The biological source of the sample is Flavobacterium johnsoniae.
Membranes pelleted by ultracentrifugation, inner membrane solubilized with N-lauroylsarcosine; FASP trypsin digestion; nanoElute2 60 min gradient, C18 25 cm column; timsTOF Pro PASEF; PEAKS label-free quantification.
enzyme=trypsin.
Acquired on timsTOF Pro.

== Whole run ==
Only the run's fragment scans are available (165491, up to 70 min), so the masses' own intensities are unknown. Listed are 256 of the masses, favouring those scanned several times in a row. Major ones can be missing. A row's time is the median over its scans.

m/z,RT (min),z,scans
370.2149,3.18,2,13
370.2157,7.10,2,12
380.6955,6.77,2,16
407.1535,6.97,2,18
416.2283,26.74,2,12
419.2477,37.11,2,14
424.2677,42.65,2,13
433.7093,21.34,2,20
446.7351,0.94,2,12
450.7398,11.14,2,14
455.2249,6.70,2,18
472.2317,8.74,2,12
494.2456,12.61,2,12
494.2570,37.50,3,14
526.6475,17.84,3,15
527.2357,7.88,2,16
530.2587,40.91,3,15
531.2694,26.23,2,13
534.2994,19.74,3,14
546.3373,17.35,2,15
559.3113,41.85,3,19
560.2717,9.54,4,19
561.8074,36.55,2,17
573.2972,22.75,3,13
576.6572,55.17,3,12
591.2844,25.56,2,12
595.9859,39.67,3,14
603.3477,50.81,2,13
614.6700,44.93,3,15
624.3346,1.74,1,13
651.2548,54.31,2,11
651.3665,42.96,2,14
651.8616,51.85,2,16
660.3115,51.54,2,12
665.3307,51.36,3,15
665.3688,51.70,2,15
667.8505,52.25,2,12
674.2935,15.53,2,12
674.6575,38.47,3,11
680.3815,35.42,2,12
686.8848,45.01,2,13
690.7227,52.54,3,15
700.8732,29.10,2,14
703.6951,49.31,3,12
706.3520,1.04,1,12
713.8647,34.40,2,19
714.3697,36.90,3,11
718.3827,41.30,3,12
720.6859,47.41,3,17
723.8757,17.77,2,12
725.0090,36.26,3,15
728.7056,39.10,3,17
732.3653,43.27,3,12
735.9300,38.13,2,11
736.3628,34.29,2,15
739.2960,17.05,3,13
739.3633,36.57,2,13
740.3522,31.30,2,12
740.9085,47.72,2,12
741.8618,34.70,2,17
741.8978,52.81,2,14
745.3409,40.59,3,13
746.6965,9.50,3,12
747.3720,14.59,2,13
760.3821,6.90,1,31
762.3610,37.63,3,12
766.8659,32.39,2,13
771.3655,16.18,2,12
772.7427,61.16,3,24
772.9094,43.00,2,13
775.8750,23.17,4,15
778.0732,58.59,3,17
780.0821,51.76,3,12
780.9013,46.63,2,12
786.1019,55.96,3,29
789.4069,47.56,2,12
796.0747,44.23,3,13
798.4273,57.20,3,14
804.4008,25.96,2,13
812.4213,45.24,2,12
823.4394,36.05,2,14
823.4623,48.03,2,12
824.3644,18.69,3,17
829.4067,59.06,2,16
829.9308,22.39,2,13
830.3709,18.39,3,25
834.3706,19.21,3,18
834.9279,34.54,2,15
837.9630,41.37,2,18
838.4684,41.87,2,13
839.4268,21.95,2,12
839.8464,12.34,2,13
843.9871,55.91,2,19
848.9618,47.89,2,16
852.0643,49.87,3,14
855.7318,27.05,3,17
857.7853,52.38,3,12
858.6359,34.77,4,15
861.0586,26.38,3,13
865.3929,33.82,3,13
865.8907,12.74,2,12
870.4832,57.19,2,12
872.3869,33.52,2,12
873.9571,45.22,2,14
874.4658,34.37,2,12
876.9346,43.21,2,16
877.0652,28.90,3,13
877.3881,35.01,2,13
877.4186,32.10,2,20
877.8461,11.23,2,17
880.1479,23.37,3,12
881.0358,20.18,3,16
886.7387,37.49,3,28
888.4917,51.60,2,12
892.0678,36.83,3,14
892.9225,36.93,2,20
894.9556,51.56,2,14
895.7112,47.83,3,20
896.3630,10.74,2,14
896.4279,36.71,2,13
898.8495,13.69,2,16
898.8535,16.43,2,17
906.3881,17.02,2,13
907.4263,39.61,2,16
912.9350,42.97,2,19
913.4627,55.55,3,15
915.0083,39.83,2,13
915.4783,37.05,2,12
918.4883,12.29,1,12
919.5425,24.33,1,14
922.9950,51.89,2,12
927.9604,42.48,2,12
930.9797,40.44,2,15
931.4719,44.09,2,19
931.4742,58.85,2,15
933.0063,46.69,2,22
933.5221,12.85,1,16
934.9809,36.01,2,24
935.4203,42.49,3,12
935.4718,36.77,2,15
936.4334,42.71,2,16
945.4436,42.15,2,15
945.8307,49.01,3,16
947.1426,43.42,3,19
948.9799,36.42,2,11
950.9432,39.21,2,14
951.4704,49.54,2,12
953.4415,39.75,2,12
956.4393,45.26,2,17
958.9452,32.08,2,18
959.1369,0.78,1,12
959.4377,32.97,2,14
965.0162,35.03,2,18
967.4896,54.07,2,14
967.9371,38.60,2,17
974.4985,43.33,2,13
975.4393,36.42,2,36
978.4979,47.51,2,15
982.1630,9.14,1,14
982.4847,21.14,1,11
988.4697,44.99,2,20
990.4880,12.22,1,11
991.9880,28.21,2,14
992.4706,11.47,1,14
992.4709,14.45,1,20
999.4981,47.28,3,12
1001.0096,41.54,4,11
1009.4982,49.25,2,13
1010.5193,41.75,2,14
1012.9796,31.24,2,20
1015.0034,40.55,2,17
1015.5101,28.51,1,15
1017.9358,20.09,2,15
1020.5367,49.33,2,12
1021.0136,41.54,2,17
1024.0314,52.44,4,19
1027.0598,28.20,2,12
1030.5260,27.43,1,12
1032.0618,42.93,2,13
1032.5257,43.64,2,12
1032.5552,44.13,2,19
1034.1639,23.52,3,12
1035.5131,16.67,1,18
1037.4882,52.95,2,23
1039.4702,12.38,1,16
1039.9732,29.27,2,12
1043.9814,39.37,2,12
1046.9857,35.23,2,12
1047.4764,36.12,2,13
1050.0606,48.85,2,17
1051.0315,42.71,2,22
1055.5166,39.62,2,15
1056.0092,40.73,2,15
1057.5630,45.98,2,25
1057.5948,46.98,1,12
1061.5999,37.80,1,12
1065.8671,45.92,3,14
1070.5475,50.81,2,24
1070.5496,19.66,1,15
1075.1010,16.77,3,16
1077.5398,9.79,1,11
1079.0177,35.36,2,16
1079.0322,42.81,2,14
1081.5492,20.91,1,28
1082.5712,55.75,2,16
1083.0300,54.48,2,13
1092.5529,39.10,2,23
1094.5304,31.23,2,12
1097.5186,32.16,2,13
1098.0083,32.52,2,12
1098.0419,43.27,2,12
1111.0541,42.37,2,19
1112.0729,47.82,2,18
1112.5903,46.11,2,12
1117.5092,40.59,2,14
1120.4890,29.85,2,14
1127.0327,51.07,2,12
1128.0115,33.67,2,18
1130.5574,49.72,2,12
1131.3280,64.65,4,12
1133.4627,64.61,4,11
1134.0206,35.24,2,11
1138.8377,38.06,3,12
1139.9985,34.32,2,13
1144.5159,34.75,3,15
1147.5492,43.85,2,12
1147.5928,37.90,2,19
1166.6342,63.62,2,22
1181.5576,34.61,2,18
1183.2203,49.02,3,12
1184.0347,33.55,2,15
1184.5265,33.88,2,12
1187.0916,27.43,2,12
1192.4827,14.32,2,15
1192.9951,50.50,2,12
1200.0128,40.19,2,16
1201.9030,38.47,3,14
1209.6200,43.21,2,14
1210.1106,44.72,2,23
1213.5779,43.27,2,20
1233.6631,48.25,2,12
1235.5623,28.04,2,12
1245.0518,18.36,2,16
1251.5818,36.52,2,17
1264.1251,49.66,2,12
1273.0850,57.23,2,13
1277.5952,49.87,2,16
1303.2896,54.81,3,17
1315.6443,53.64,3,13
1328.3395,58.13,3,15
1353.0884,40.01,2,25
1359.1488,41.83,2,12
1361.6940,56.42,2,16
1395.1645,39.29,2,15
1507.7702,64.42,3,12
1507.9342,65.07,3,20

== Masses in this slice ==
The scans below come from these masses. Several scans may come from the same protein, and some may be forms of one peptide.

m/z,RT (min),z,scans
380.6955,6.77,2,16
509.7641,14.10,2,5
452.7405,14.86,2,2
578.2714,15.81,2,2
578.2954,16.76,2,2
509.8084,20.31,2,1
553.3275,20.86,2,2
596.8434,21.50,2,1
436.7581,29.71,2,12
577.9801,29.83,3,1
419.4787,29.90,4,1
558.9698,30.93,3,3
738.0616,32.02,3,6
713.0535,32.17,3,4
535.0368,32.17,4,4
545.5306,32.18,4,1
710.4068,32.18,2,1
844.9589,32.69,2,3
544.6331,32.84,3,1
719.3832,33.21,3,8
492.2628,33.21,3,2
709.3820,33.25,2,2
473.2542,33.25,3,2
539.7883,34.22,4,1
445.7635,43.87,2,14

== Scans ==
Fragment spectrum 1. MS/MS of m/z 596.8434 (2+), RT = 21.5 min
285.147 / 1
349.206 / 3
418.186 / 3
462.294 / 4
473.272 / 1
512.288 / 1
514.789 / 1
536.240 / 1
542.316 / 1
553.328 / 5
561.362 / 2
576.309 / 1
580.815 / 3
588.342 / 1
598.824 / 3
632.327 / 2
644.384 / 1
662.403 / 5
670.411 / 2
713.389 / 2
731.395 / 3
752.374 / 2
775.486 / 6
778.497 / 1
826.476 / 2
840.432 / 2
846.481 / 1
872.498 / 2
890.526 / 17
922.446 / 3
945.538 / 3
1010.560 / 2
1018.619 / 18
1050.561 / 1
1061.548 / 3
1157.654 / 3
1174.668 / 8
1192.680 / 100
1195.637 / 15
Fragment matches: 349.21 [y3]; 462.29 [y4]; 561.36 [y5]; 662.40 [y6]; 775.49 [y7]; 890.53 [y8]; 1018.62 [y9]; 553.33 [y10++]; 418.19 [b4]; 632.33 [b6]; 731.40 [b7]; 945.54 [b9]; 473.27 [b9++]; 872.50 [y8-H2O]; 713.39 [b7-H2O]; 826.48 [b8-H2O]; 514.79 [b10-H2O++]; 1192.68 [precursor]
ID: SSKDLTVLTTK (99%)
Source protein: Chemotaxis protein MotB (SAMN05444388_11065, A0A1M5SNU0)

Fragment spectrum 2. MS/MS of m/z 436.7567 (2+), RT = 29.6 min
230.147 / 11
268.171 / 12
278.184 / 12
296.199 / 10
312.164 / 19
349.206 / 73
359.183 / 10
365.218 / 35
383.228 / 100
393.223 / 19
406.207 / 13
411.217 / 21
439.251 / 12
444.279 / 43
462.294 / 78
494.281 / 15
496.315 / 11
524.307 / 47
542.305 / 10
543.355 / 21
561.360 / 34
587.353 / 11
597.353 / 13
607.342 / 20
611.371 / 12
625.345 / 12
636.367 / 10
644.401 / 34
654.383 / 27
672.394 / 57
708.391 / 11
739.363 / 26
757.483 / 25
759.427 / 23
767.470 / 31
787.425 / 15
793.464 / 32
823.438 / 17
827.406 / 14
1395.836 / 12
Relative to scan 1, the neutral mass is about 320.17 Da lighter. The peaks in common include that scan's y3, y4 and y5. Shifted by that mass: that scan's b7 to 411.22 (b4 here).
Fragment matches: 349.21 [y3]; 462.29 [y4]; 561.36 [y5]; 644.40 [y6]; 757.48 [y7]; 411.22 [b4]; 524.31 [b5]; 625.35 [b6]; 230.15 [y2-H2O]; 444.28 [y4-H2O]; 543.36 [y5-H2O]; 607.34 [b6-H2O]; 708.39 [b7-H2O]; 383.23 [a4]; 496.32 [a5]; 278.18 [int. LT[Dehydrated]V-H2O]; 296.20 [int. LT[Dehydrated]V]
ID: DLT[Dehydrated]VLTTK (85%)
Source protein: Chemotaxis protein MotB (SAMN05444388_11065, A0A1M5SNU0)

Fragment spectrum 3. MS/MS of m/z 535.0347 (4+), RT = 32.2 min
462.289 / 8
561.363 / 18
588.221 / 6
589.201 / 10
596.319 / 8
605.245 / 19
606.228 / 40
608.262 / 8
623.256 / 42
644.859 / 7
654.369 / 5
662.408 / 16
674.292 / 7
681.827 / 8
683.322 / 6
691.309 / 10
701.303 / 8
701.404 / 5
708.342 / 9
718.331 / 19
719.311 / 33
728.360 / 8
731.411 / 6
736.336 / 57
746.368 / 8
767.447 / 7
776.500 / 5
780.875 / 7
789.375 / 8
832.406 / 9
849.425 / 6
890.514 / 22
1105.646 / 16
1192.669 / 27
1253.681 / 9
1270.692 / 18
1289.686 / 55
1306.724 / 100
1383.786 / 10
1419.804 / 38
Compared with scan 1, the neutral mass is about 944.44 Da heavier. Shared peaks include scan 1's y4, y5, y6 and y8.
Fragment matches: 462.29 [y4]; 561.36 [y5]; 662.41 [y6]; 890.51 [y8]; 1105.65 [y10]; 644.86 [y12++]; 701.40 [y13++]; 623.26 [b5]; 736.34 [b6]; 849.43 [b7]; 681.83 [b12++]; 1270.69 [y12-H2O]; 1383.79 [y13-H2O]; 605.25 [b5-H2O]; 606.23 [b5-NH3]; 718.33 [b6-H2O]; 719.31 [b6-NH3]; 832.41 [b7-NH3]; 708.34 [a6]
ID: QHNQDLINS[Dehydrated]SKDLTVLTTK (70%); or QHNQDLINSS[Dehydrated]KDLTVLTTK (15%)
Source protein: Chemotaxis protein MotB (SAMN05444388_11065, A0A1M5SNU0)

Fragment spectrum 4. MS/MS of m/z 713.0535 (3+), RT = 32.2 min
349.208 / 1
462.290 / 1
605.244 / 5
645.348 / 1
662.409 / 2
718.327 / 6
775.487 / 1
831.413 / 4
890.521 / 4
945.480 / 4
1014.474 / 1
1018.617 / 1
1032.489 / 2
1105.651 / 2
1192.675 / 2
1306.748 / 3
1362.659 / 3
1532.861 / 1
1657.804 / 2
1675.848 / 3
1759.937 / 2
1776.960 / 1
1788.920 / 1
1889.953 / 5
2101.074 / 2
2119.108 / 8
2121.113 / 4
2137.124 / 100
Against scan 2, this peptide measures about 1264.64 Da heavier. Shared peaks include scan 2's y3 and y4. Shifted by that mass: scan 2's b4 to 1675.85 (b15 here), b5 to 1788.92 (b16 here), b6 to 1889.95 (b17 here).
Fragment matches: 349.21 [y3]; 462.29 [y4]; 662.41 [y6]; 775.49 [y7]; 890.52 [y8]; 1018.62 [y9]; 1105.65 [y10]; 1192.68 [y11]; 1532.86 [y14]; 605.24 [b5]; 718.33 [b6]; 831.41 [b7]; 1032.49 [b9]; 1362.66 [b12]; 1675.85 [b15]; 1788.92 [b16]; 1889.95 [b17]; 945.48 [b17++]; 645.35 [y12-NH3++]; 1014.47 [b9-H2O]; 1657.80 [b15-H2O]; 2137.12 [precursor]
ID: QHNQD[Dehydrated]LINSSKDLTVLTTK (80%)
Source protein: Chemotaxis protein MotB (SAMN05444388_11065, A0A1M5SNU0), if the peptide is right

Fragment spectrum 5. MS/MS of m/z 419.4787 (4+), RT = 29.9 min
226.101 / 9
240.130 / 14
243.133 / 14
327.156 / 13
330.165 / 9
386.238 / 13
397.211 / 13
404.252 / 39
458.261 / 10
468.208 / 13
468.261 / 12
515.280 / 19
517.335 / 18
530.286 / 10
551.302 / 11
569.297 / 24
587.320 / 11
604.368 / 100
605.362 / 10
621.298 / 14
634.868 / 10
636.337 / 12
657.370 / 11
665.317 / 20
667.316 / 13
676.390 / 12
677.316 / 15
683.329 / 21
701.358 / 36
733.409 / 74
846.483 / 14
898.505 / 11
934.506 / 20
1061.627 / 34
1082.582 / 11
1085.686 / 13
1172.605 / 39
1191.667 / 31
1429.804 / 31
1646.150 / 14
Fragment matches: 404.25 [y3]; 517.34 [y4]; 604.37 [y5]; 733.41 [y6]; 846.48 [y7]; 1061.63 [y9]; 636.34 [b12++]; 386.24 [y3-H2O]; 458.26 [y8-H2O++]; 587.32 [y10-NH3++]; 468.21 [b5-NH3]; 243.13 [int. LE]; 330.17 [int. SLE]
ID: GAENLEKSLESLKEK (90%)
Source protein: Chemotaxis protein MotB (SAMN05444388_11065, A0A1M5SNU0)

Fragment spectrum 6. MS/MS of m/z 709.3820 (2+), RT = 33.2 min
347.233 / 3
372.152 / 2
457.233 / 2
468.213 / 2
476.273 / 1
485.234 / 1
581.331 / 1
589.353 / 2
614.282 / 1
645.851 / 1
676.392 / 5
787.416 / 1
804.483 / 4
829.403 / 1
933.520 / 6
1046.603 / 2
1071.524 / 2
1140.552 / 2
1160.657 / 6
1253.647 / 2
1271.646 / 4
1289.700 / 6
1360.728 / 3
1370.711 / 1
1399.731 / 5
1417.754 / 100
Relative to scan 5, this peptide measures about 257.14 Da lighter. Shifted by that mass: scan 5's y5 to 347.23 (y3 here), y6 to 476.27 (y4 here), y7 to 589.35 (y5 here), y9 to 804.48 (y7 here).
Fragment matches: 347.23 [y3]; 476.27 [y4]; 589.35 [y5]; 676.39 [y6]; 804.48 [y7]; 933.52 [y8]; 1046.60 [y9]; 1160.66 [y10]; 1289.70 [y11]; 1360.73 [y12]; 372.15 [b4]; 485.23 [b5]; 614.28 [b6]; 829.40 [b8]; 1071.52 [b10]; 1271.65 [b12]; 468.21 [b5-NH3]; 1140.55 [b11-H2O]; 1253.65 [b12-H2O]; 1417.75 [precursor]
ID: GAENLEKSLESLK (99%)
Source protein: Chemotaxis protein MotB (SAMN05444388_11065, A0A1M5SNU0)

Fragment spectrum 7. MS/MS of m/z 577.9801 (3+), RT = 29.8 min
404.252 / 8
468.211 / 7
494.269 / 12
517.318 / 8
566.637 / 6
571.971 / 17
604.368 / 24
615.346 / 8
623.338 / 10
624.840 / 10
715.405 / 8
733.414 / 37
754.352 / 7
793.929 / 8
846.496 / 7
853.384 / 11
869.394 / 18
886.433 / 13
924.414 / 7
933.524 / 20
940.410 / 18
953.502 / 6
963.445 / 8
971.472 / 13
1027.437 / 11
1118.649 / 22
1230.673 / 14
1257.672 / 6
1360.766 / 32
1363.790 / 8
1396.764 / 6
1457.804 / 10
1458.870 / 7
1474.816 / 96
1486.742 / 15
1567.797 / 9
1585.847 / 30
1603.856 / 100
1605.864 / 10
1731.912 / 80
Compared with scan 5, this peptide measures about 57.03 Da heavier. The peaks in common include scan 5's y3, y5, y6 and y7. Shifted by that mass: that scan's y9 to 1118.65.
Fragment matches: 404.25 [y3]; 604.37 [y5]; 733.41 [y6]; 846.50 [y7]; 933.52 [y8]; 1118.65 [y9]; 1360.77 [y11]; 1474.82 [y12]; 1603.86 [y13]; 886.43 [b8]; 715.41 [y6-H2O]; 1230.67 [y10-NH3]; 615.35 [y10-H2O++]; 1457.80 [y12-NH3]; 1585.85 [y13-H2O]; 793.93 [y13-NH3++]; 468.21 [b5-NH3]; 869.39 [b8-NH3]; 1567.80 [b14-H2O]; 571.97 [precursor-H2O+++]; 1731.91 [precursor]
ID: GAENLEK[Carbamidomethyl]SLESLKEK (90%)
Source protein: Chemotaxis protein MotB (SAMN05444388_11065, A0A1M5SNU0)

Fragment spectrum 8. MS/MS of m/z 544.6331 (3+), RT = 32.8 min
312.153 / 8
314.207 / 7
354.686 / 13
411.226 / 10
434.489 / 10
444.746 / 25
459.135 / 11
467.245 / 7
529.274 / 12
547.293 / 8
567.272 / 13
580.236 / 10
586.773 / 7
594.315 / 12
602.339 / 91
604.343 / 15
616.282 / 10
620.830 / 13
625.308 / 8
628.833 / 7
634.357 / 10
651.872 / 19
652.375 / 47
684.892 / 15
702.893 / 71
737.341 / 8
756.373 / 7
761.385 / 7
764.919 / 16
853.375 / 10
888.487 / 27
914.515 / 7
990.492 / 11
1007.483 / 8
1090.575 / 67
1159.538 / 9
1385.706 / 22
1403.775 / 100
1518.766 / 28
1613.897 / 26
Fragment matches: 888.49 [y8]; 444.75 [y8++]; 1090.58 [y10]; 602.34 [y11++]; 651.87 [y12++]; 1403.78 [y13]; 312.15 [b3-H2O]; 411.23 [b4-H2O]; 314.21 [int. LTV]
ID: DLTVLTTKGAENLEK (90%)
Source protein: Chemotaxis protein MotB (SAMN05444388_11065, A0A1M5SNU0)

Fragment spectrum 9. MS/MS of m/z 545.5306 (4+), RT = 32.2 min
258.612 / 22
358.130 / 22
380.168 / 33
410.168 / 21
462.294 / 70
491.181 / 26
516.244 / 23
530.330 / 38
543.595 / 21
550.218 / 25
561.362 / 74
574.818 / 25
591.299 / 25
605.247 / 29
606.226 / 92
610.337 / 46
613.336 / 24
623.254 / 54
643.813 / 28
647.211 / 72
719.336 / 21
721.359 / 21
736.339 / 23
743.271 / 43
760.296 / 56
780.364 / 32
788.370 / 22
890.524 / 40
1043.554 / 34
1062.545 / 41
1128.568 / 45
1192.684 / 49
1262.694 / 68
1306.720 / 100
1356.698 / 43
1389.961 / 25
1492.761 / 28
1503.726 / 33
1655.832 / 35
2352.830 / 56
Fragment matches: 462.29 [y4]; 561.36 [y5]; 890.52 [y8]; 1192.68 [y11]; 1306.72 [y12]; 380.17 [b3]; 647.21 [b5]; 760.30 [b6]; 743.27 [b6-NH3]
ID: QHNQDLINSSKDLTVLTTK + an aluminium ion in place of three protons (+23.958 Da) (site open) (40%)
Source protein: Chemotaxis protein MotB (SAMN05444388_11065, A0A1M5SNU0), if the peptide is right

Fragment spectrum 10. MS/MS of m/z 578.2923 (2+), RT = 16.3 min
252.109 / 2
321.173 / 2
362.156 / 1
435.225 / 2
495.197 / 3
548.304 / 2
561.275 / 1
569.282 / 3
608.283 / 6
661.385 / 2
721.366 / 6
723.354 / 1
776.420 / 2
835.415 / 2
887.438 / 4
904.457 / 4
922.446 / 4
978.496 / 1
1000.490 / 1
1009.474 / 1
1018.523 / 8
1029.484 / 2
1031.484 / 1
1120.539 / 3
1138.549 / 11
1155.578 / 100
Fragment matches: 321.17 [y3]; 435.23 [y4]; 548.30 [y5]; 661.39 [y6]; 776.42 [y7]; 904.46 [y8]; 1018.52 [y9]; 252.11 [b2]; 495.20 [b4]; 608.28 [b5]; 721.37 [b6]; 835.42 [b7]; 922.45 [b8]; 1009.47 [b9]; 887.44 [y8-NH3]; 1000.49 [y9-H2O]; 362.16 [b3-H2O]; 569.28 [precursor-H2O++]; 1155.58 [precursor]
ID: HNQDLINSSK (99%)
Source protein: Chemotaxis protein MotB (SAMN05444388_11065, A0A1M5SNU0)

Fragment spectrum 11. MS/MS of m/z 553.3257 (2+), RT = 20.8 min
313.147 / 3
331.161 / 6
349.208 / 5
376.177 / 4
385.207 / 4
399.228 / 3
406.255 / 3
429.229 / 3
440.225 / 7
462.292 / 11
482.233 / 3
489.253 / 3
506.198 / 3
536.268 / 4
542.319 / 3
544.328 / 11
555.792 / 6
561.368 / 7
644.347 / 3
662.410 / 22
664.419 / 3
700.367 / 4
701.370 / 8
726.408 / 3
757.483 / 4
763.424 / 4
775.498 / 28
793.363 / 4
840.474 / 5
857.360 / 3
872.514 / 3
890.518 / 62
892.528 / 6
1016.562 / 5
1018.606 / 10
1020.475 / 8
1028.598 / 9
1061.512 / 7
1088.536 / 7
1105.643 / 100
Compared with scan 1, this peptide measures about 87.04 Da lighter. Recurring here: scan 1's y3, y4, y5, y6, y7, y8 and y9.
Fragment matches: 349.21 [y3]; 462.29 [y4]; 561.37 [y5]; 662.41 [y6]; 775.50 [y7]; 890.52 [y8]; 1018.61 [y9]; 331.16 [b3]; 757.48 [y7-H2O]; 872.51 [y8-H2O]; 313.15 [b3-H2O]; 840.47 [b8-H2O]; 544.33 [precursor-H2O++]; 1105.64 [precursor]
ID: SKDLTVLTTK (99%)
Source protein: Chemotaxis protein MotB (SAMN05444388_11065, A0A1M5SNU0)

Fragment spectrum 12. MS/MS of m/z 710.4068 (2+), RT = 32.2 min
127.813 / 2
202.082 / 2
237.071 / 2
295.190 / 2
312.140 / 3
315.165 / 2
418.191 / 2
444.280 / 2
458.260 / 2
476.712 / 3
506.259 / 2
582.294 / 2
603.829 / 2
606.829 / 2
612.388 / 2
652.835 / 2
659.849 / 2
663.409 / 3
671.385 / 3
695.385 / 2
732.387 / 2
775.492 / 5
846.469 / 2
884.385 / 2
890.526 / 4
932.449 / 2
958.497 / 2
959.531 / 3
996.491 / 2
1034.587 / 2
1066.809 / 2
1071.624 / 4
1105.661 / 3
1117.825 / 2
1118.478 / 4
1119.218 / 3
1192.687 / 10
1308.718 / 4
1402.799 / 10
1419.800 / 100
Fragment matches: 775.49 [y7]; 890.53 [y8]; 1105.66 [y10]; 1192.69 [y11]; 315.17 [b3]; 1071.62 [b10]; 444.28 [y4-H2O]
ID: INSSKDLTVLTTK (70%)
Source protein: Chemotaxis protein MotB (SAMN05444388_11065, A0A1M5SNU0), if the peptide is right

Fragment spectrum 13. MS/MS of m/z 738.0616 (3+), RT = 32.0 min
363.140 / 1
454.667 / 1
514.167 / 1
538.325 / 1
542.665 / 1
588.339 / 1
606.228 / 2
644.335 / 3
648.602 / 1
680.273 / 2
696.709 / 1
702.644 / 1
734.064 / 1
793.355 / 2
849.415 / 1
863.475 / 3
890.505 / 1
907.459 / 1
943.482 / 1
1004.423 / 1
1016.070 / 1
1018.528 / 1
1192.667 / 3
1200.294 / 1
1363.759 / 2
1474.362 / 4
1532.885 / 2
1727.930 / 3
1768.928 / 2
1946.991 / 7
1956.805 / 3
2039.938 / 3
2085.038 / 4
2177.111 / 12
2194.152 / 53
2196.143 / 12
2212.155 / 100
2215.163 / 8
Fragment matches: 890.51 [y8]; 1192.67 [y11]; 1532.89 [y14]; 680.27 [b5]; 793.36 [b6]; 1946.99 [b17-H2O]; 2212.16 [precursor]
ID: QH[Carbamidomethyl]NQDLINSSKDLTVLTTK (20%); or QHNQD[Carbamidomethyl]LINSSKDLTVLTTK (5%)
Source protein: Chemotaxis protein MotB (SAMN05444388_11065, A0A1M5SNU0), if the peptide is right

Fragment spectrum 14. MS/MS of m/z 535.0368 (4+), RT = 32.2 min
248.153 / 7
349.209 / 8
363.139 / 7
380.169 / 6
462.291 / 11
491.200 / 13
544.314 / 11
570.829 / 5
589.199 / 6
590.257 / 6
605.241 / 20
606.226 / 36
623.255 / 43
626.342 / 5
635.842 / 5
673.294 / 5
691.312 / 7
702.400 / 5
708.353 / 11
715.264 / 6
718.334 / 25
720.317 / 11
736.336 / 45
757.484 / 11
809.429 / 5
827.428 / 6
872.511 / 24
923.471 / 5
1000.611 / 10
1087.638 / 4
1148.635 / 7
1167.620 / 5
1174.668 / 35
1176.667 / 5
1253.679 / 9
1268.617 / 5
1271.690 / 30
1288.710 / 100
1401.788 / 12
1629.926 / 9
Against scan 2, this peptide measures about 1264.62 Da heavier. The peaks in common include scan 2's y3, y4 and y7.
Fragment matches: 349.21 [y3]; 462.29 [y4]; 757.48 [y7]; 872.51 [y8]; 1000.61 [y9]; 1087.64 [y10]; 544.31 [y10++]; 1174.67 [y11]; 1288.71 [y12]; 1401.79 [y13]; 1629.93 [y15]; 380.17 [b3]; 623.26 [b5]; 736.34 [b6]; 1271.69 [y12-NH3]; 363.14 [b3-NH3]; 491.20 [b4-NH3]; 605.24 [b5-H2O]; 606.23 [b5-NH3]; 718.33 [b6-H2O]
ID: QHNQDLINSSKDLT[Dehydrated]VLTTK (70%); or QHNQDLINSSKD[Dehydrated]LTVLTTK (15%)
Source protein: Chemotaxis protein MotB (SAMN05444388_11065, A0A1M5SNU0)

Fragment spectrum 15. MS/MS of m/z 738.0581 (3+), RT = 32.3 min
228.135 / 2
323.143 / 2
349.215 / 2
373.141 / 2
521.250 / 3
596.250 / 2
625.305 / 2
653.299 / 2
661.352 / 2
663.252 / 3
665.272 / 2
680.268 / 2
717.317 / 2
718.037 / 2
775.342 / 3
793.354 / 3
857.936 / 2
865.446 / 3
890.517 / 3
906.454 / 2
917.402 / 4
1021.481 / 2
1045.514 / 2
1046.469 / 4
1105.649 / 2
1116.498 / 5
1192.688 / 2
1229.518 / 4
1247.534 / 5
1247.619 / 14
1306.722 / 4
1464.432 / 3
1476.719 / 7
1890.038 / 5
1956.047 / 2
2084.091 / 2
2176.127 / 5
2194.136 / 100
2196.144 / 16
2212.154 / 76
Fragment matches: 349.22 [y3]; 890.52 [y8]; 1105.65 [y10]; 1192.69 [y11]; 1306.72 [y12]; 1890.04 [y17]; 2084.09 [y18]; 323.14 [b2]; 680.27 [b5]; 793.35 [b6]; 906.45 [b7]; 663.25 [b5-NH3]; 775.34 [b6-H2O]; 2212.15 [precursor]
ID: QH[Carbamidomethyl]NQDLINSSKDLTVLTTK (35%)
Source protein: Chemotaxis protein MotB (SAMN05444388_11065, A0A1M5SNU0), if the peptide is right

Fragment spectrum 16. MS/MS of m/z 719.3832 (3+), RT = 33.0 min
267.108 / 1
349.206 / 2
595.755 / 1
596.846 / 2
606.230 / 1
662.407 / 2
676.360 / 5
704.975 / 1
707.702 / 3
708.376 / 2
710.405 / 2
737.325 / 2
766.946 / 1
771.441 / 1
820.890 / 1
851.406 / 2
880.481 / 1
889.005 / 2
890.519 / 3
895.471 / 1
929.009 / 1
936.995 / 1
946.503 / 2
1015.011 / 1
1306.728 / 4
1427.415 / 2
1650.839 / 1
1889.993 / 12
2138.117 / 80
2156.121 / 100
Compared with scan 1, this peptide measures about 963.46 Da heavier. Recurring here: that scan's y3, y6 and y8.
Fragment matches: 349.21 [y3]; 662.41 [y6]; 890.52 [y8]; 596.85 [y11++]; 1306.73 [y12]; 710.41 [y13++]; 766.95 [y14++]; 1889.99 [y17]; 676.36 [y18+++]; 267.11 [b2]; 737.33 [b6]; 937.00 [y17-NH3++]; 606.23 [b5-H2O]; 895.47 [b16-H2O++]; 2156.12 [precursor]
ID: Q[Deamidated]HNQDLINSSKDLTVLTTK (60%); or QHNQDLINSSKDLTVLTTK via the M+1 peak (15%); or QHN[Deamidated]QDLINSSKDLTVLTTK (10%)
Source protein: Chemotaxis protein MotB (SAMN05444388_11065, A0A1M5SNU0)

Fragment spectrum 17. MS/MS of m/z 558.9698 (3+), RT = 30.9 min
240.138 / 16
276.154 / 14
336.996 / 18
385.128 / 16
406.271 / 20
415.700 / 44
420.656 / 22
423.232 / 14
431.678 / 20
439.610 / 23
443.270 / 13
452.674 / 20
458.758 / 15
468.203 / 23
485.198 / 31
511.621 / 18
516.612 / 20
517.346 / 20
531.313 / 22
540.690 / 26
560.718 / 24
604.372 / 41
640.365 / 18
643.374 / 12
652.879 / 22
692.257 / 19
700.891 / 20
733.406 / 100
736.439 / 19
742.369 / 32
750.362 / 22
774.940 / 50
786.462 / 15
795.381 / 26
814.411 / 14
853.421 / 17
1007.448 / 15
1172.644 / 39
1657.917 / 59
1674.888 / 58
Fragment matches: 276.15 [y2]; 733.41 [y6]; 531.31 [y9++]; 742.37 [b7]; 1172.64 [y10-H2O]; 643.37 [y11-H2O++]; 468.20 [b5-NH3]; 1674.89 [precursor]
ID: GAENLEKSLESLKEK (90%)
Source protein: Chemotaxis protein MotB (SAMN05444388_11065, A0A1M5SNU0)

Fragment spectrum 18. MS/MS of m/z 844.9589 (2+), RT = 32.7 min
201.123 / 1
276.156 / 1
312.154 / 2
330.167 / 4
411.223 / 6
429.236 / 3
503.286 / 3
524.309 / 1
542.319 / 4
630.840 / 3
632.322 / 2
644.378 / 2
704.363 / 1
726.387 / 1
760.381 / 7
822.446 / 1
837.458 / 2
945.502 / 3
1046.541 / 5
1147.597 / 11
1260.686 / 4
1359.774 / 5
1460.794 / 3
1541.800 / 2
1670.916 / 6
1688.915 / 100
Against scan 8, the neutral mass is about 57.03 Da heavier. Moved by the same mass, divided by the ion's charge: that scan's y8 to 945.50, y10 to 1147.60, y11++ to 630.84, y13 to 1460.79.
Fragment matches: 276.16 [y2]; 503.29 [y4]; 632.32 [y5]; 760.38 [y7]; 945.50 [y8]; 1046.54 [y9]; 1147.60 [y10]; 1260.69 [y11]; 630.84 [y11++]; 1359.77 [y12]; 1460.79 [y13]; 330.17 [b3]; 429.24 [b4]; 542.32 [b5]; 312.15 [b3-H2O]; 411.22 [b4-H2O]; 524.31 [b5-H2O]; 201.12 [a2]; 1688.92 [precursor]
ID: DLTVLTTK[Carbamidomethyl]GAENLEK (75%)
Source protein: Chemotaxis protein MotB (SAMN05444388_11065, A0A1M5SNU0), if the peptide is right

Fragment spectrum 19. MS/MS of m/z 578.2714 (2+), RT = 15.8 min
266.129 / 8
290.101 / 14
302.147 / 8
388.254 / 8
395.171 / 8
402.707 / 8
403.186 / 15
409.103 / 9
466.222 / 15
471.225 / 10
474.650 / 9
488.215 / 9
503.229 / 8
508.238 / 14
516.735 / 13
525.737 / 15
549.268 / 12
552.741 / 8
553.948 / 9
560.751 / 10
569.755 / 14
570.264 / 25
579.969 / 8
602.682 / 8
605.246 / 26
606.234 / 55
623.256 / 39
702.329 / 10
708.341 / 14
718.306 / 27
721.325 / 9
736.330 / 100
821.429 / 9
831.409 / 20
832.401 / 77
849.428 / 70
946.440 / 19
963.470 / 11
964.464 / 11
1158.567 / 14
Fragment matches: 266.13 [b2]; 623.26 [b5]; 849.43 [b7]; 963.47 [b8]; 290.10 [y3-NH3]; 403.19 [y4-NH3]; 605.25 [b5-H2O]; 606.23 [b5-NH3]; 831.41 [b7-H2O]; 832.40 [b7-NH3]; 946.44 [b8-NH3]; 821.43 [a7]; 471.23 [int. NQDL]
ID: QHNQDLINSS (99%)
Source protein: Chemotaxis protein MotB (SAMN05444388_11065, A0A1M5SNU0)

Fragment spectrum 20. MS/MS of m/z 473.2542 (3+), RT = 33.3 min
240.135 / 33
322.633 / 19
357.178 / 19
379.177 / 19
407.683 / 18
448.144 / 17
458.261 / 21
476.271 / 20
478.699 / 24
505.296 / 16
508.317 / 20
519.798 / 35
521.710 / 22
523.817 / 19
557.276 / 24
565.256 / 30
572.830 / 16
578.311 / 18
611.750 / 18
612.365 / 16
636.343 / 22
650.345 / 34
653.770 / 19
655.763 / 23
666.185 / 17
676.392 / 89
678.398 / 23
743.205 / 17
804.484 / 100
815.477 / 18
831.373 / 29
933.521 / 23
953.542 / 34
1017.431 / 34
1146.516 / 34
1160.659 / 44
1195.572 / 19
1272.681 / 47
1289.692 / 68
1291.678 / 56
Same neutral mass as scan 6, at another charge and at about the same time. Recurring here: that scan's y4, y6, y7, y8, y10 and y11.
Fragment matches: 476.27 [y4]; 676.39 [y6]; 804.48 [y7]; 933.52 [y8]; 523.82 [y9++]; 1160.66 [y10]; 1289.69 [y11]; 458.26 [y4-H2O]; 1272.68 [y11-NH3]; 636.34 [y11-H2O++]; 357.18 [int. ENL]
ID: GAENLEKSLESLK (99%)
Source protein: Chemotaxis protein MotB (SAMN05444388_11065, A0A1M5SNU0)

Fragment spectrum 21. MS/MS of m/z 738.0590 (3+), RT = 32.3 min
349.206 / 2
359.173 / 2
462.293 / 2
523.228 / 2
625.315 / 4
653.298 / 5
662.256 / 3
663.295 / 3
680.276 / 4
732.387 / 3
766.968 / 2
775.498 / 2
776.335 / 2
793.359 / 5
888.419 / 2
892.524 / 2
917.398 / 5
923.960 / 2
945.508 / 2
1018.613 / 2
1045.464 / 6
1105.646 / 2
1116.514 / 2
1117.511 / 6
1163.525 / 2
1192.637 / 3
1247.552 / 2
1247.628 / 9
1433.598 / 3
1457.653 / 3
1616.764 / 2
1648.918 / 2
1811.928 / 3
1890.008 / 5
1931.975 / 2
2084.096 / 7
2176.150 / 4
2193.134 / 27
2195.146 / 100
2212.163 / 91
Fragment matches: 349.21 [y3]; 462.29 [y4]; 775.50 [y7]; 1018.61 [y9]; 1105.65 [y10]; 1890.01 [y17]; 945.51 [y17++]; 2084.10 [y18]; 680.28 [b5]; 793.36 [b6]; 662.26 [b5-H2O]; 776.34 [b6-NH3]; 888.42 [b7-H2O]; 923.96 [b16-NH3++]; 732.39 [precursor-NH3+++]; 2212.16 [precursor]
ID: QH[Carbamidomethyl]NQDLINSSKDLTVLTTK (35%); or [Carbamidomethyl]-QHNQDLINSSKDLTVLTTK (5%)
Source protein: Chemotaxis protein MotB (SAMN05444388_11065, A0A1M5SNU0), if the peptide is right

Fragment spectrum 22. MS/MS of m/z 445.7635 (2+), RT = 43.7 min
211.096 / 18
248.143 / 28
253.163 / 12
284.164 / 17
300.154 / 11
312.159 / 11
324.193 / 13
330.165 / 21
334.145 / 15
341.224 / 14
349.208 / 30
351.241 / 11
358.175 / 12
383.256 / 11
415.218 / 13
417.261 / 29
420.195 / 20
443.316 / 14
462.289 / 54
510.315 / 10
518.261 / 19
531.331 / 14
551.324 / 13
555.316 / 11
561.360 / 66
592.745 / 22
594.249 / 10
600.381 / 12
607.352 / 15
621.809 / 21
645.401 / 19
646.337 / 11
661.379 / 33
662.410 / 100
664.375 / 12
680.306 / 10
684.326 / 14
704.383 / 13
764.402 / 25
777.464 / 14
Compared with scan 2, the neutral mass is about 18.01 Da heavier. Recurring here: scan 2's y3, y4 and y5. Moved by the same mass: that scan's y6 to 662.41.
Fragment matches: 349.21 [y3]; 462.29 [y4]; 561.36 [y5]; 662.41 [y6]; 330.17 [b3]; 312.16 [b3-H2O]
ID: DLTVLTTK (99%)
Source protein: Chemotaxis protein MotB (SAMN05444388_11065, A0A1M5SNU0)

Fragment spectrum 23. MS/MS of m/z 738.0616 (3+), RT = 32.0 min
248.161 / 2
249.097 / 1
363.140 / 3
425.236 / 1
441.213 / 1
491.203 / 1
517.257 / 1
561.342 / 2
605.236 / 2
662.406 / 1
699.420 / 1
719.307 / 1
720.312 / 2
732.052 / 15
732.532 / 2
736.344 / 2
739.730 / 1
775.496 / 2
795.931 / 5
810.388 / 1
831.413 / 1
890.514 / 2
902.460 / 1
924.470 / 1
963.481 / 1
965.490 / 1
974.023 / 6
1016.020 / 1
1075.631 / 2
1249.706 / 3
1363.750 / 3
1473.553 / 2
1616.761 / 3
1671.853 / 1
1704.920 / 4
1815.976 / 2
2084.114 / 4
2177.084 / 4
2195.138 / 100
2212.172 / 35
Relative to scan 1, this peptide measures about 1019.49 Da heavier. Shared peaks include scan 1's y6, y7 and y8.
Fragment matches: 248.16 [y2]; 662.41 [y6]; 775.50 [y7]; 890.51 [y8]; 1075.63 [y9]; 1249.71 [y11]; 1363.75 [y12]; 1704.92 [y15]; 974.02 [y17++]; 2084.11 [y18]; 736.34 [b6]; 963.48 [b8]; 1815.98 [y16-NH3]; 249.10 [b2-NH3]; 363.14 [b3-NH3]; 491.20 [b4-NH3]; 605.24 [b5-H2O]; 719.31 [b6-NH3]; 831.41 [b7-H2O]; 732.05 [precursor-H2O+++]; 2212.17 [precursor]
ID: QHNQDLINSSK[Carbamidomethyl]DLTVLTTK (90%)
Source protein: Chemotaxis protein MotB (SAMN05444388_11065, A0A1M5SNU0)

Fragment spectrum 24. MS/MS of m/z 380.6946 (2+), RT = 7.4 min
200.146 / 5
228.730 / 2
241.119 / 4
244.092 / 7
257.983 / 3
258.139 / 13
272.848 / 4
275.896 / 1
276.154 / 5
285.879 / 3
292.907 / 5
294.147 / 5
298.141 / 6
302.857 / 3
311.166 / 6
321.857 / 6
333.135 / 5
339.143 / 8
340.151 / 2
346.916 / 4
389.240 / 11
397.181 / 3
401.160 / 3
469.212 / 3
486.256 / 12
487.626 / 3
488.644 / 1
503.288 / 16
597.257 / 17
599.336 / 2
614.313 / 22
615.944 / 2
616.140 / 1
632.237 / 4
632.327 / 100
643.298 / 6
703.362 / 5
Relative to scan 20, this peptide measures about 657.37 Da lighter. Shifted by that mass: that scan's y8 to 276.15 (y2 here), y10 to 503.29 (y4 here), y11 to 632.33 (y5 here).
Fragment matches: 276.15 [y2]; 389.24 [y3]; 503.29 [y4]; 632.33 [y5]; 703.36 [y6]; 486.26 [y4-NH3]; 614.31 [y5-H2O]; 597.26 [b6-NH3]; 244.09 [int. EN]
ID: GAENLEK (99%)
Source protein: Chemotaxis protein MotB (SAMN05444388_11065, A0A1M5SNU0)

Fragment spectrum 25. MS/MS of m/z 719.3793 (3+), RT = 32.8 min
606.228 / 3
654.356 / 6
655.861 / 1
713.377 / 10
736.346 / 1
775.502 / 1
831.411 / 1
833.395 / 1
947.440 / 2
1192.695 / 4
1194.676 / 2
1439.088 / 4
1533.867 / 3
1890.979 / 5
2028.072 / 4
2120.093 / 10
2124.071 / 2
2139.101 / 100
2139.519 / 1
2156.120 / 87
Against scan 23, the neutral mass is about 56.05 Da lighter. The peaks in common include scan 23's b6 and y7. Moved by the same mass: scan 23's y18 to 2028.07.
Fragment matches: 775.50 [y7]; 1192.70 [y11]; 654.36 [y12++]; 1533.87 [y14]; 1890.98 [y17]; 2028.07 [y18]; 736.35 [b6]; 606.23 [b5-NH3]; 831.41 [b7-H2O]; 947.44 [b8-NH3]; 713.38 [precursor-H2O+++]; 2156.12 [precursor]
ID: QHNQDLIN[Deamidated]SSKDLTVLTTK (85%)
Source protein: Chemotaxis protein MotB (SAMN05444388_11065, A0A1M5SNU0)

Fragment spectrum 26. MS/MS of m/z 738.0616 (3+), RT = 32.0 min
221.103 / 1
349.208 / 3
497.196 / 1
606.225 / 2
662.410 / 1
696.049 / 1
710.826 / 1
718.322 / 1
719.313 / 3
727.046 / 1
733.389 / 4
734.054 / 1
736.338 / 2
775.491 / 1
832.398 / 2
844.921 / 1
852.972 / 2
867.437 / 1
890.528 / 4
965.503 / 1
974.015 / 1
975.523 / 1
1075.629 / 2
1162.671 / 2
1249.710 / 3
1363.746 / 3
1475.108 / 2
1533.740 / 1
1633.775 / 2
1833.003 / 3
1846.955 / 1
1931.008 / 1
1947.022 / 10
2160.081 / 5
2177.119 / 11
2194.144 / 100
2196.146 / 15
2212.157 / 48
Same precursor as scan 23 and at about the same time. Recurring here: scan 23's b6, y6, y7, y8, y9, y11, y12 and y17++.
Fragment matches: 349.21 [y3]; 662.41 [y6]; 775.49 [y7]; 890.53 [y8]; 1075.63 [y9]; 1162.67 [y10]; 1249.71 [y11]; 1363.75 [y12]; 852.97 [y15++]; 1833.00 [y16]; 1947.02 [y17]; 974.02 [y17++]; 736.34 [b6]; 965.50 [y17-NH3++]; 606.23 [b5-NH3]; 718.32 [b6-H2O]; 719.31 [b6-NH3]; 832.40 [b7-NH3]; 710.83 [b12-NH3++]; 1533.74 [b13-NH3]; 1633.78 [b14-H2O]; 867.44 [b15-NH3++]; 1846.96 [b16-NH3]; 2212.16 [precursor]
ID: QHNQDLINSSK[Carbamidomethyl]DLTVLTTK (90%)
Source protein: Chemotaxis protein MotB (SAMN05444388_11065, A0A1M5SNU0)

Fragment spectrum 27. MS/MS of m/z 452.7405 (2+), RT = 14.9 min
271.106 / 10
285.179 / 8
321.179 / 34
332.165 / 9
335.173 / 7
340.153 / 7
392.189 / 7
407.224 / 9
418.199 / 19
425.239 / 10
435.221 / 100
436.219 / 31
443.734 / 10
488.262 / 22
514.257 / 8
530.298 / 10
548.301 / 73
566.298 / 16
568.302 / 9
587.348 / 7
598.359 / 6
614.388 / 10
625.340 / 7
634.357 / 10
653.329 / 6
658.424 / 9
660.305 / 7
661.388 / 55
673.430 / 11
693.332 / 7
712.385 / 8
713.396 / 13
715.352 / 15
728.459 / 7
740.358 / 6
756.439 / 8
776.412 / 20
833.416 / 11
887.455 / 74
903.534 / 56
Compared with scan 10, the neutral mass is about 251.10 Da lighter. The peaks in common include that scan's y3, y4, y5, y6 and y7.
Fragment matches: 321.18 [y3]; 435.22 [y4]; 548.30 [y5]; 661.39 [y6]; 776.41 [y7]; 418.20 [y4-NH3]; 530.30 [y5-H2O]; 340.15 [b3-NH3]; 566.30 [b5-H2O]; 653.33 [b6-H2O]; 740.36 [b7-H2O]; 443.73 [precursor-H2O++]
ID: QDLINSSK (99%)
Source protein: Chemotaxis protein MotB (SAMN05444388_11065, A0A1M5SNU0)

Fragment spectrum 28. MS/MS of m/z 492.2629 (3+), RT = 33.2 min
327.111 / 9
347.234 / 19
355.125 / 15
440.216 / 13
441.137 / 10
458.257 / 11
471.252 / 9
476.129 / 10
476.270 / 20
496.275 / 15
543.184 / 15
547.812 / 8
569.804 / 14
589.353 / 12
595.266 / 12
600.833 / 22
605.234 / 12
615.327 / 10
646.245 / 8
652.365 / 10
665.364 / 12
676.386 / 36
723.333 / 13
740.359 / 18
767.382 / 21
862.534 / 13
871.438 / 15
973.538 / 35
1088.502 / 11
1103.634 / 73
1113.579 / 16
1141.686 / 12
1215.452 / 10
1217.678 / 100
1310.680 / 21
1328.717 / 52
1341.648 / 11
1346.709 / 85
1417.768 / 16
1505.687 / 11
Against scan 6, this peptide measures about 57.02 Da heavier. The peaks in common include that scan's y3, y4, y5 and y6. Moved by the same mass: that scan's y9 to 1103.63, y10 to 1217.68, y11 to 1346.71, y12 to 1417.77.
Fragment matches: 347.23 [y3]; 476.27 [y4]; 589.35 [y5]; 676.39 [y6]; 1103.63 [y9]; 1217.68 [y10]; 1346.71 [y11]; 1417.77 [y12]; 458.26 [y4-H2O]; 973.54 [y8-NH3]; 600.83 [y10-NH3++]; 1328.72 [y11-H2O]; 355.13 [b4-NH3]; 1310.68 [b12-H2O]
ID: GAENLEK[Carbamidomethyl]SLESLK (65%); or GAENLE[Carbamidomethyl]KSLESLK (5%)
Source protein: Chemotaxis protein MotB (SAMN05444388_11065, A0A1M5SNU0), if the peptide is right

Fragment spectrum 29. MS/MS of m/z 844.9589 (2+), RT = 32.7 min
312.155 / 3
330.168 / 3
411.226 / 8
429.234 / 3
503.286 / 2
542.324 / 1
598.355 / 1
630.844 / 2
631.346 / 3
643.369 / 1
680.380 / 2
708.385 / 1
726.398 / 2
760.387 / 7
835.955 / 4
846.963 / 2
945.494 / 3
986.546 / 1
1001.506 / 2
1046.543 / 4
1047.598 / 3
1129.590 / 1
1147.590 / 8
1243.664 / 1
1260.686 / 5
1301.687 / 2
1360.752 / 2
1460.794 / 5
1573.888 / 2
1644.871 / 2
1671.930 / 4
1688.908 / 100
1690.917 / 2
Compared with scan 8, the neutral mass is about 57.03 Da heavier. Shifted by that mass, divided by the ion's charge: that scan's y8 to 945.49, y10 to 1147.59, y11++ to 630.84, y12++ to 680.38, y13 to 1460.79.
Fragment matches: 503.29 [y4]; 760.39 [y7]; 945.49 [y8]; 1046.54 [y9]; 1147.59 [y10]; 1260.69 [y11]; 630.84 [y11++]; 680.38 [y12++]; 1460.79 [y13]; 1573.89 [y14]; 330.17 [b3]; 429.23 [b4]; 542.32 [b5]; 643.37 [b6]; 986.55 [b9]; 1129.59 [y10-H2O]; 1243.66 [y11-NH3]; 312.16 [b3-H2O]; 411.23 [b4-H2O]; 726.40 [b7-H2O]; 835.96 [precursor-H2O++]; 1688.91 [precursor]; 631.35 [y11++ isotope]
ID: DLTVLTTK[Carbamidomethyl]GAENLEK (90%)
Source protein: Chemotaxis protein MotB (SAMN05444388_11065, A0A1M5SNU0)

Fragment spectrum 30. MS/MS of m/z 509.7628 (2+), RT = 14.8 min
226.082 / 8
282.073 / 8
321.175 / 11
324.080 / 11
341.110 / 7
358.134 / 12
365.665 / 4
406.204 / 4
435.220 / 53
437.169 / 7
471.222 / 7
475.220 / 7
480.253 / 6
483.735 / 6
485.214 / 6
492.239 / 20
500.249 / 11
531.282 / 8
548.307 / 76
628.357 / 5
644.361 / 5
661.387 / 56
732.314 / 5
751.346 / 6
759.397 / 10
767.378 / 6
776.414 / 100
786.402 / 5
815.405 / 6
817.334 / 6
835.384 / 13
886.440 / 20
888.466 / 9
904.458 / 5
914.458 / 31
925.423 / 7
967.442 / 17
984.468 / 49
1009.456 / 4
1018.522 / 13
Relative to scan 27, the neutral mass is about 114.04 Da heavier. Recurring here: scan 27's y3, y4, y5, y6 and y7.
Fragment matches: 321.18 [y3]; 435.22 [y4]; 548.31 [y5]; 661.39 [y6]; 776.41 [y7]; 904.46 [y8]; 358.13 [b3]; 471.22 [b4]; 531.28 [y5-NH3]; 644.36 [y6-NH3]; 759.40 [y7-NH3]; 226.08 [b2-NH3]; 341.11 [b3-NH3]; 767.38 [b7-H2O]; 1018.52 [precursor]
ID: NQDLINSSK (99%)
Source protein: Chemotaxis protein MotB (SAMN05444388_11065, A0A1M5SNU0)

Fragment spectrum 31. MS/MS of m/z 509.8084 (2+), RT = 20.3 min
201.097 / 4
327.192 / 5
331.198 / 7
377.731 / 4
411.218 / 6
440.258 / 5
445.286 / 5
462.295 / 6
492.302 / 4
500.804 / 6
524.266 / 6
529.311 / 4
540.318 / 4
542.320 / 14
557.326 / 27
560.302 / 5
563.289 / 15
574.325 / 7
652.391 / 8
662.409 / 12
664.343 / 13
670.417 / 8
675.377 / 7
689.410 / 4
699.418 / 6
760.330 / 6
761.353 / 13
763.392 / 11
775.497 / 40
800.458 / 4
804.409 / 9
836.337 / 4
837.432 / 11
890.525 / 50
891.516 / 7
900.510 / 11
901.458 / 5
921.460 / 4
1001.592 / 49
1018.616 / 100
Compared with scan 11, the neutral mass is about 87.03 Da lighter. The peaks in common include that scan's y4, y6, y7 and y8.
Fragment matches: 462.30 [y4]; 662.41 [y6]; 775.50 [y7]; 890.53 [y8]; 670.42 [b6]; 331.20 [y3-H2O]; 500.80 [precursor-H2O++]; 1018.62 [precursor]
ID: KDLTVLTTK (99%)
Source protein: Chemotaxis protein MotB (SAMN05444388_11065, A0A1M5SNU0)

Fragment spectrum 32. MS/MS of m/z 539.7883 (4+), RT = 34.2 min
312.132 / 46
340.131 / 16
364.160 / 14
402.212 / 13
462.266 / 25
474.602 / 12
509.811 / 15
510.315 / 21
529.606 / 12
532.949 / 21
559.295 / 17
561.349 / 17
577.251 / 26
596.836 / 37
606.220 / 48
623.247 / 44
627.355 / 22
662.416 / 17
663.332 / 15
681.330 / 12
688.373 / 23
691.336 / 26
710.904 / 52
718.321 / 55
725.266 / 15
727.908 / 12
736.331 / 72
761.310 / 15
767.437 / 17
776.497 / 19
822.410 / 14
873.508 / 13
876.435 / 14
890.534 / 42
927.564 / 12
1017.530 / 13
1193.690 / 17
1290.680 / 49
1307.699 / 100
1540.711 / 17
Relative to scan 23, the neutral mass is about 56.04 Da lighter. Recurring here: that scan's b6, y6 and y8. Moved by the same mass: that scan's y12 to 1307.70.
Fragment matches: 662.42 [y6]; 890.53 [y8]; 509.81 [y9++]; 596.84 [y11++]; 1307.70 [y12]; 710.90 [y13++]; 767.44 [y14++]; 623.25 [b5]; 312.13 [b5++]; 736.33 [b6]; 873.51 [y8-NH3]; 1290.68 [y12-NH3]; 606.22 [b5-NH3]; 718.32 [b6-H2O]
ID: QHNQDLIN[Deamidated]SSKDLTVLTTK (85%)
Source protein: Chemotaxis protein MotB (SAMN05444388_11065, A0A1M5SNU0)

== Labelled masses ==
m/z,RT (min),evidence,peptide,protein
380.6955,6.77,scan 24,GAENLEK,Chemotaxis protein MotB (A0A1M5SNU0)
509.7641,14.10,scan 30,NQDLINSSK,Chemotaxis protein MotB (A0A1M5SNU0)
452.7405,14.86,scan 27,QDLINSSK,Chemotaxis protein MotB (A0A1M5SNU0)
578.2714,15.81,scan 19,QHNQDLINSS,Chemotaxis protein MotB (A0A1M5SNU0)
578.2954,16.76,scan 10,HNQDLINSSK,Chemotaxis protein MotB (A0A1M5SNU0)
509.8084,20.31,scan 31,KDLTVLTTK,Chemotaxis protein MotB (A0A1M5SNU0)
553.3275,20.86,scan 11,SKDLTVLTTK,Chemotaxis protein MotB (A0A1M5SNU0)
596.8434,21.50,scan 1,SSKDLTVLTTK,Chemotaxis protein MotB (A0A1M5SNU0)
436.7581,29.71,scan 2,DLT[Dehydrated]VLTTK,Chemotaxis protein MotB (A0A1M5SNU0)
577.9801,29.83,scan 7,GAENLEK[Carbamidomethyl]SLESLKEK,Chemotaxis protein MotB (A0A1M5SNU0)
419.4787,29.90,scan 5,GAENLEKSLESLKEK,Chemotaxis protein MotB (A0A1M5SNU0)
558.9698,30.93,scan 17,GAENLEKSLESLKEK,Chemotaxis protein MotB (A0A1M5SNU0)
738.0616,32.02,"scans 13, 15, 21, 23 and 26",QHNQDLINSSK[Carbamidomethyl]DLTVLTTK,Chemotaxis protein MotB (A0A1M5SNU0)
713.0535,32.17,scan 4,QHNQD[Dehydrated]LINSSKDLTVLTTK (uncertain),"Chemotaxis protein MotB (A0A1M5SNU0), if the peptide is right"
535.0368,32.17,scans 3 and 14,QHNQDLINSSKDLT[Dehydrated]VLTTK (site uncertain),Chemotaxis protein MotB (A0A1M5SNU0)
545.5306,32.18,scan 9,"QHNQDLINSSKDLTVLTTK plus an aluminium ion in place of three protons (+23.958 Da), site not determined (only a guess)","Chemotaxis protein MotB (A0A1M5SNU0), if the peptide is right"
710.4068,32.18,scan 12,INSSKDLTVLTTK (uncertain),"Chemotaxis protein MotB (A0A1M5SNU0), if the peptide is right"
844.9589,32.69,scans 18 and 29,DLTVLTTK[Carbamidomethyl]GAENLEK,Chemotaxis protein MotB (A0A1M5SNU0)
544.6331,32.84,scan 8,DLTVLTTKGAENLEK,Chemotaxis protein MotB (A0A1M5SNU0)
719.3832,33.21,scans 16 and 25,QHNQDLIN[Deamidated]SSKDLTVLTTK,Chemotaxis protein MotB (A0A1M5SNU0)
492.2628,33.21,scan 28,GAENLEK[Carbamidomethyl]SLESLK (uncertain),"Chemotaxis protein MotB (A0A1M5SNU0), if the peptide is right"
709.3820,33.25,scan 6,GAENLEKSLESLK,Chemotaxis protein MotB (A0A1M5SNU0)
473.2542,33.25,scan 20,GAENLEKSLESLK,Chemotaxis protein MotB (A0A1M5SNU0)
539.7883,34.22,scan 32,QHNQDLIN[Deamidated]SSKDLTVLTTK,Chemotaxis protein MotB (A0A1M5SNU0)
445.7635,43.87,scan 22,DLTVLTTK,Chemotaxis protein MotB (A0A1M5SNU0)

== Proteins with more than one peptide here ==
- Scans 1, 2, 3, 5, 6, 7, 8, 10, 11, 14, 16, 17, 19, 20, 22, 23, 24, 25, 26, 27, 29, 30, 31 and 32: 13 peptides of Chemotaxis protein MotB (SAMN05444388_11065, A0A1M5SNU0). These scans cover residues 63-96 of its 277 residues. Scans 4, 9, 12, 13, 15, 18, 21 and 28 may belong here too.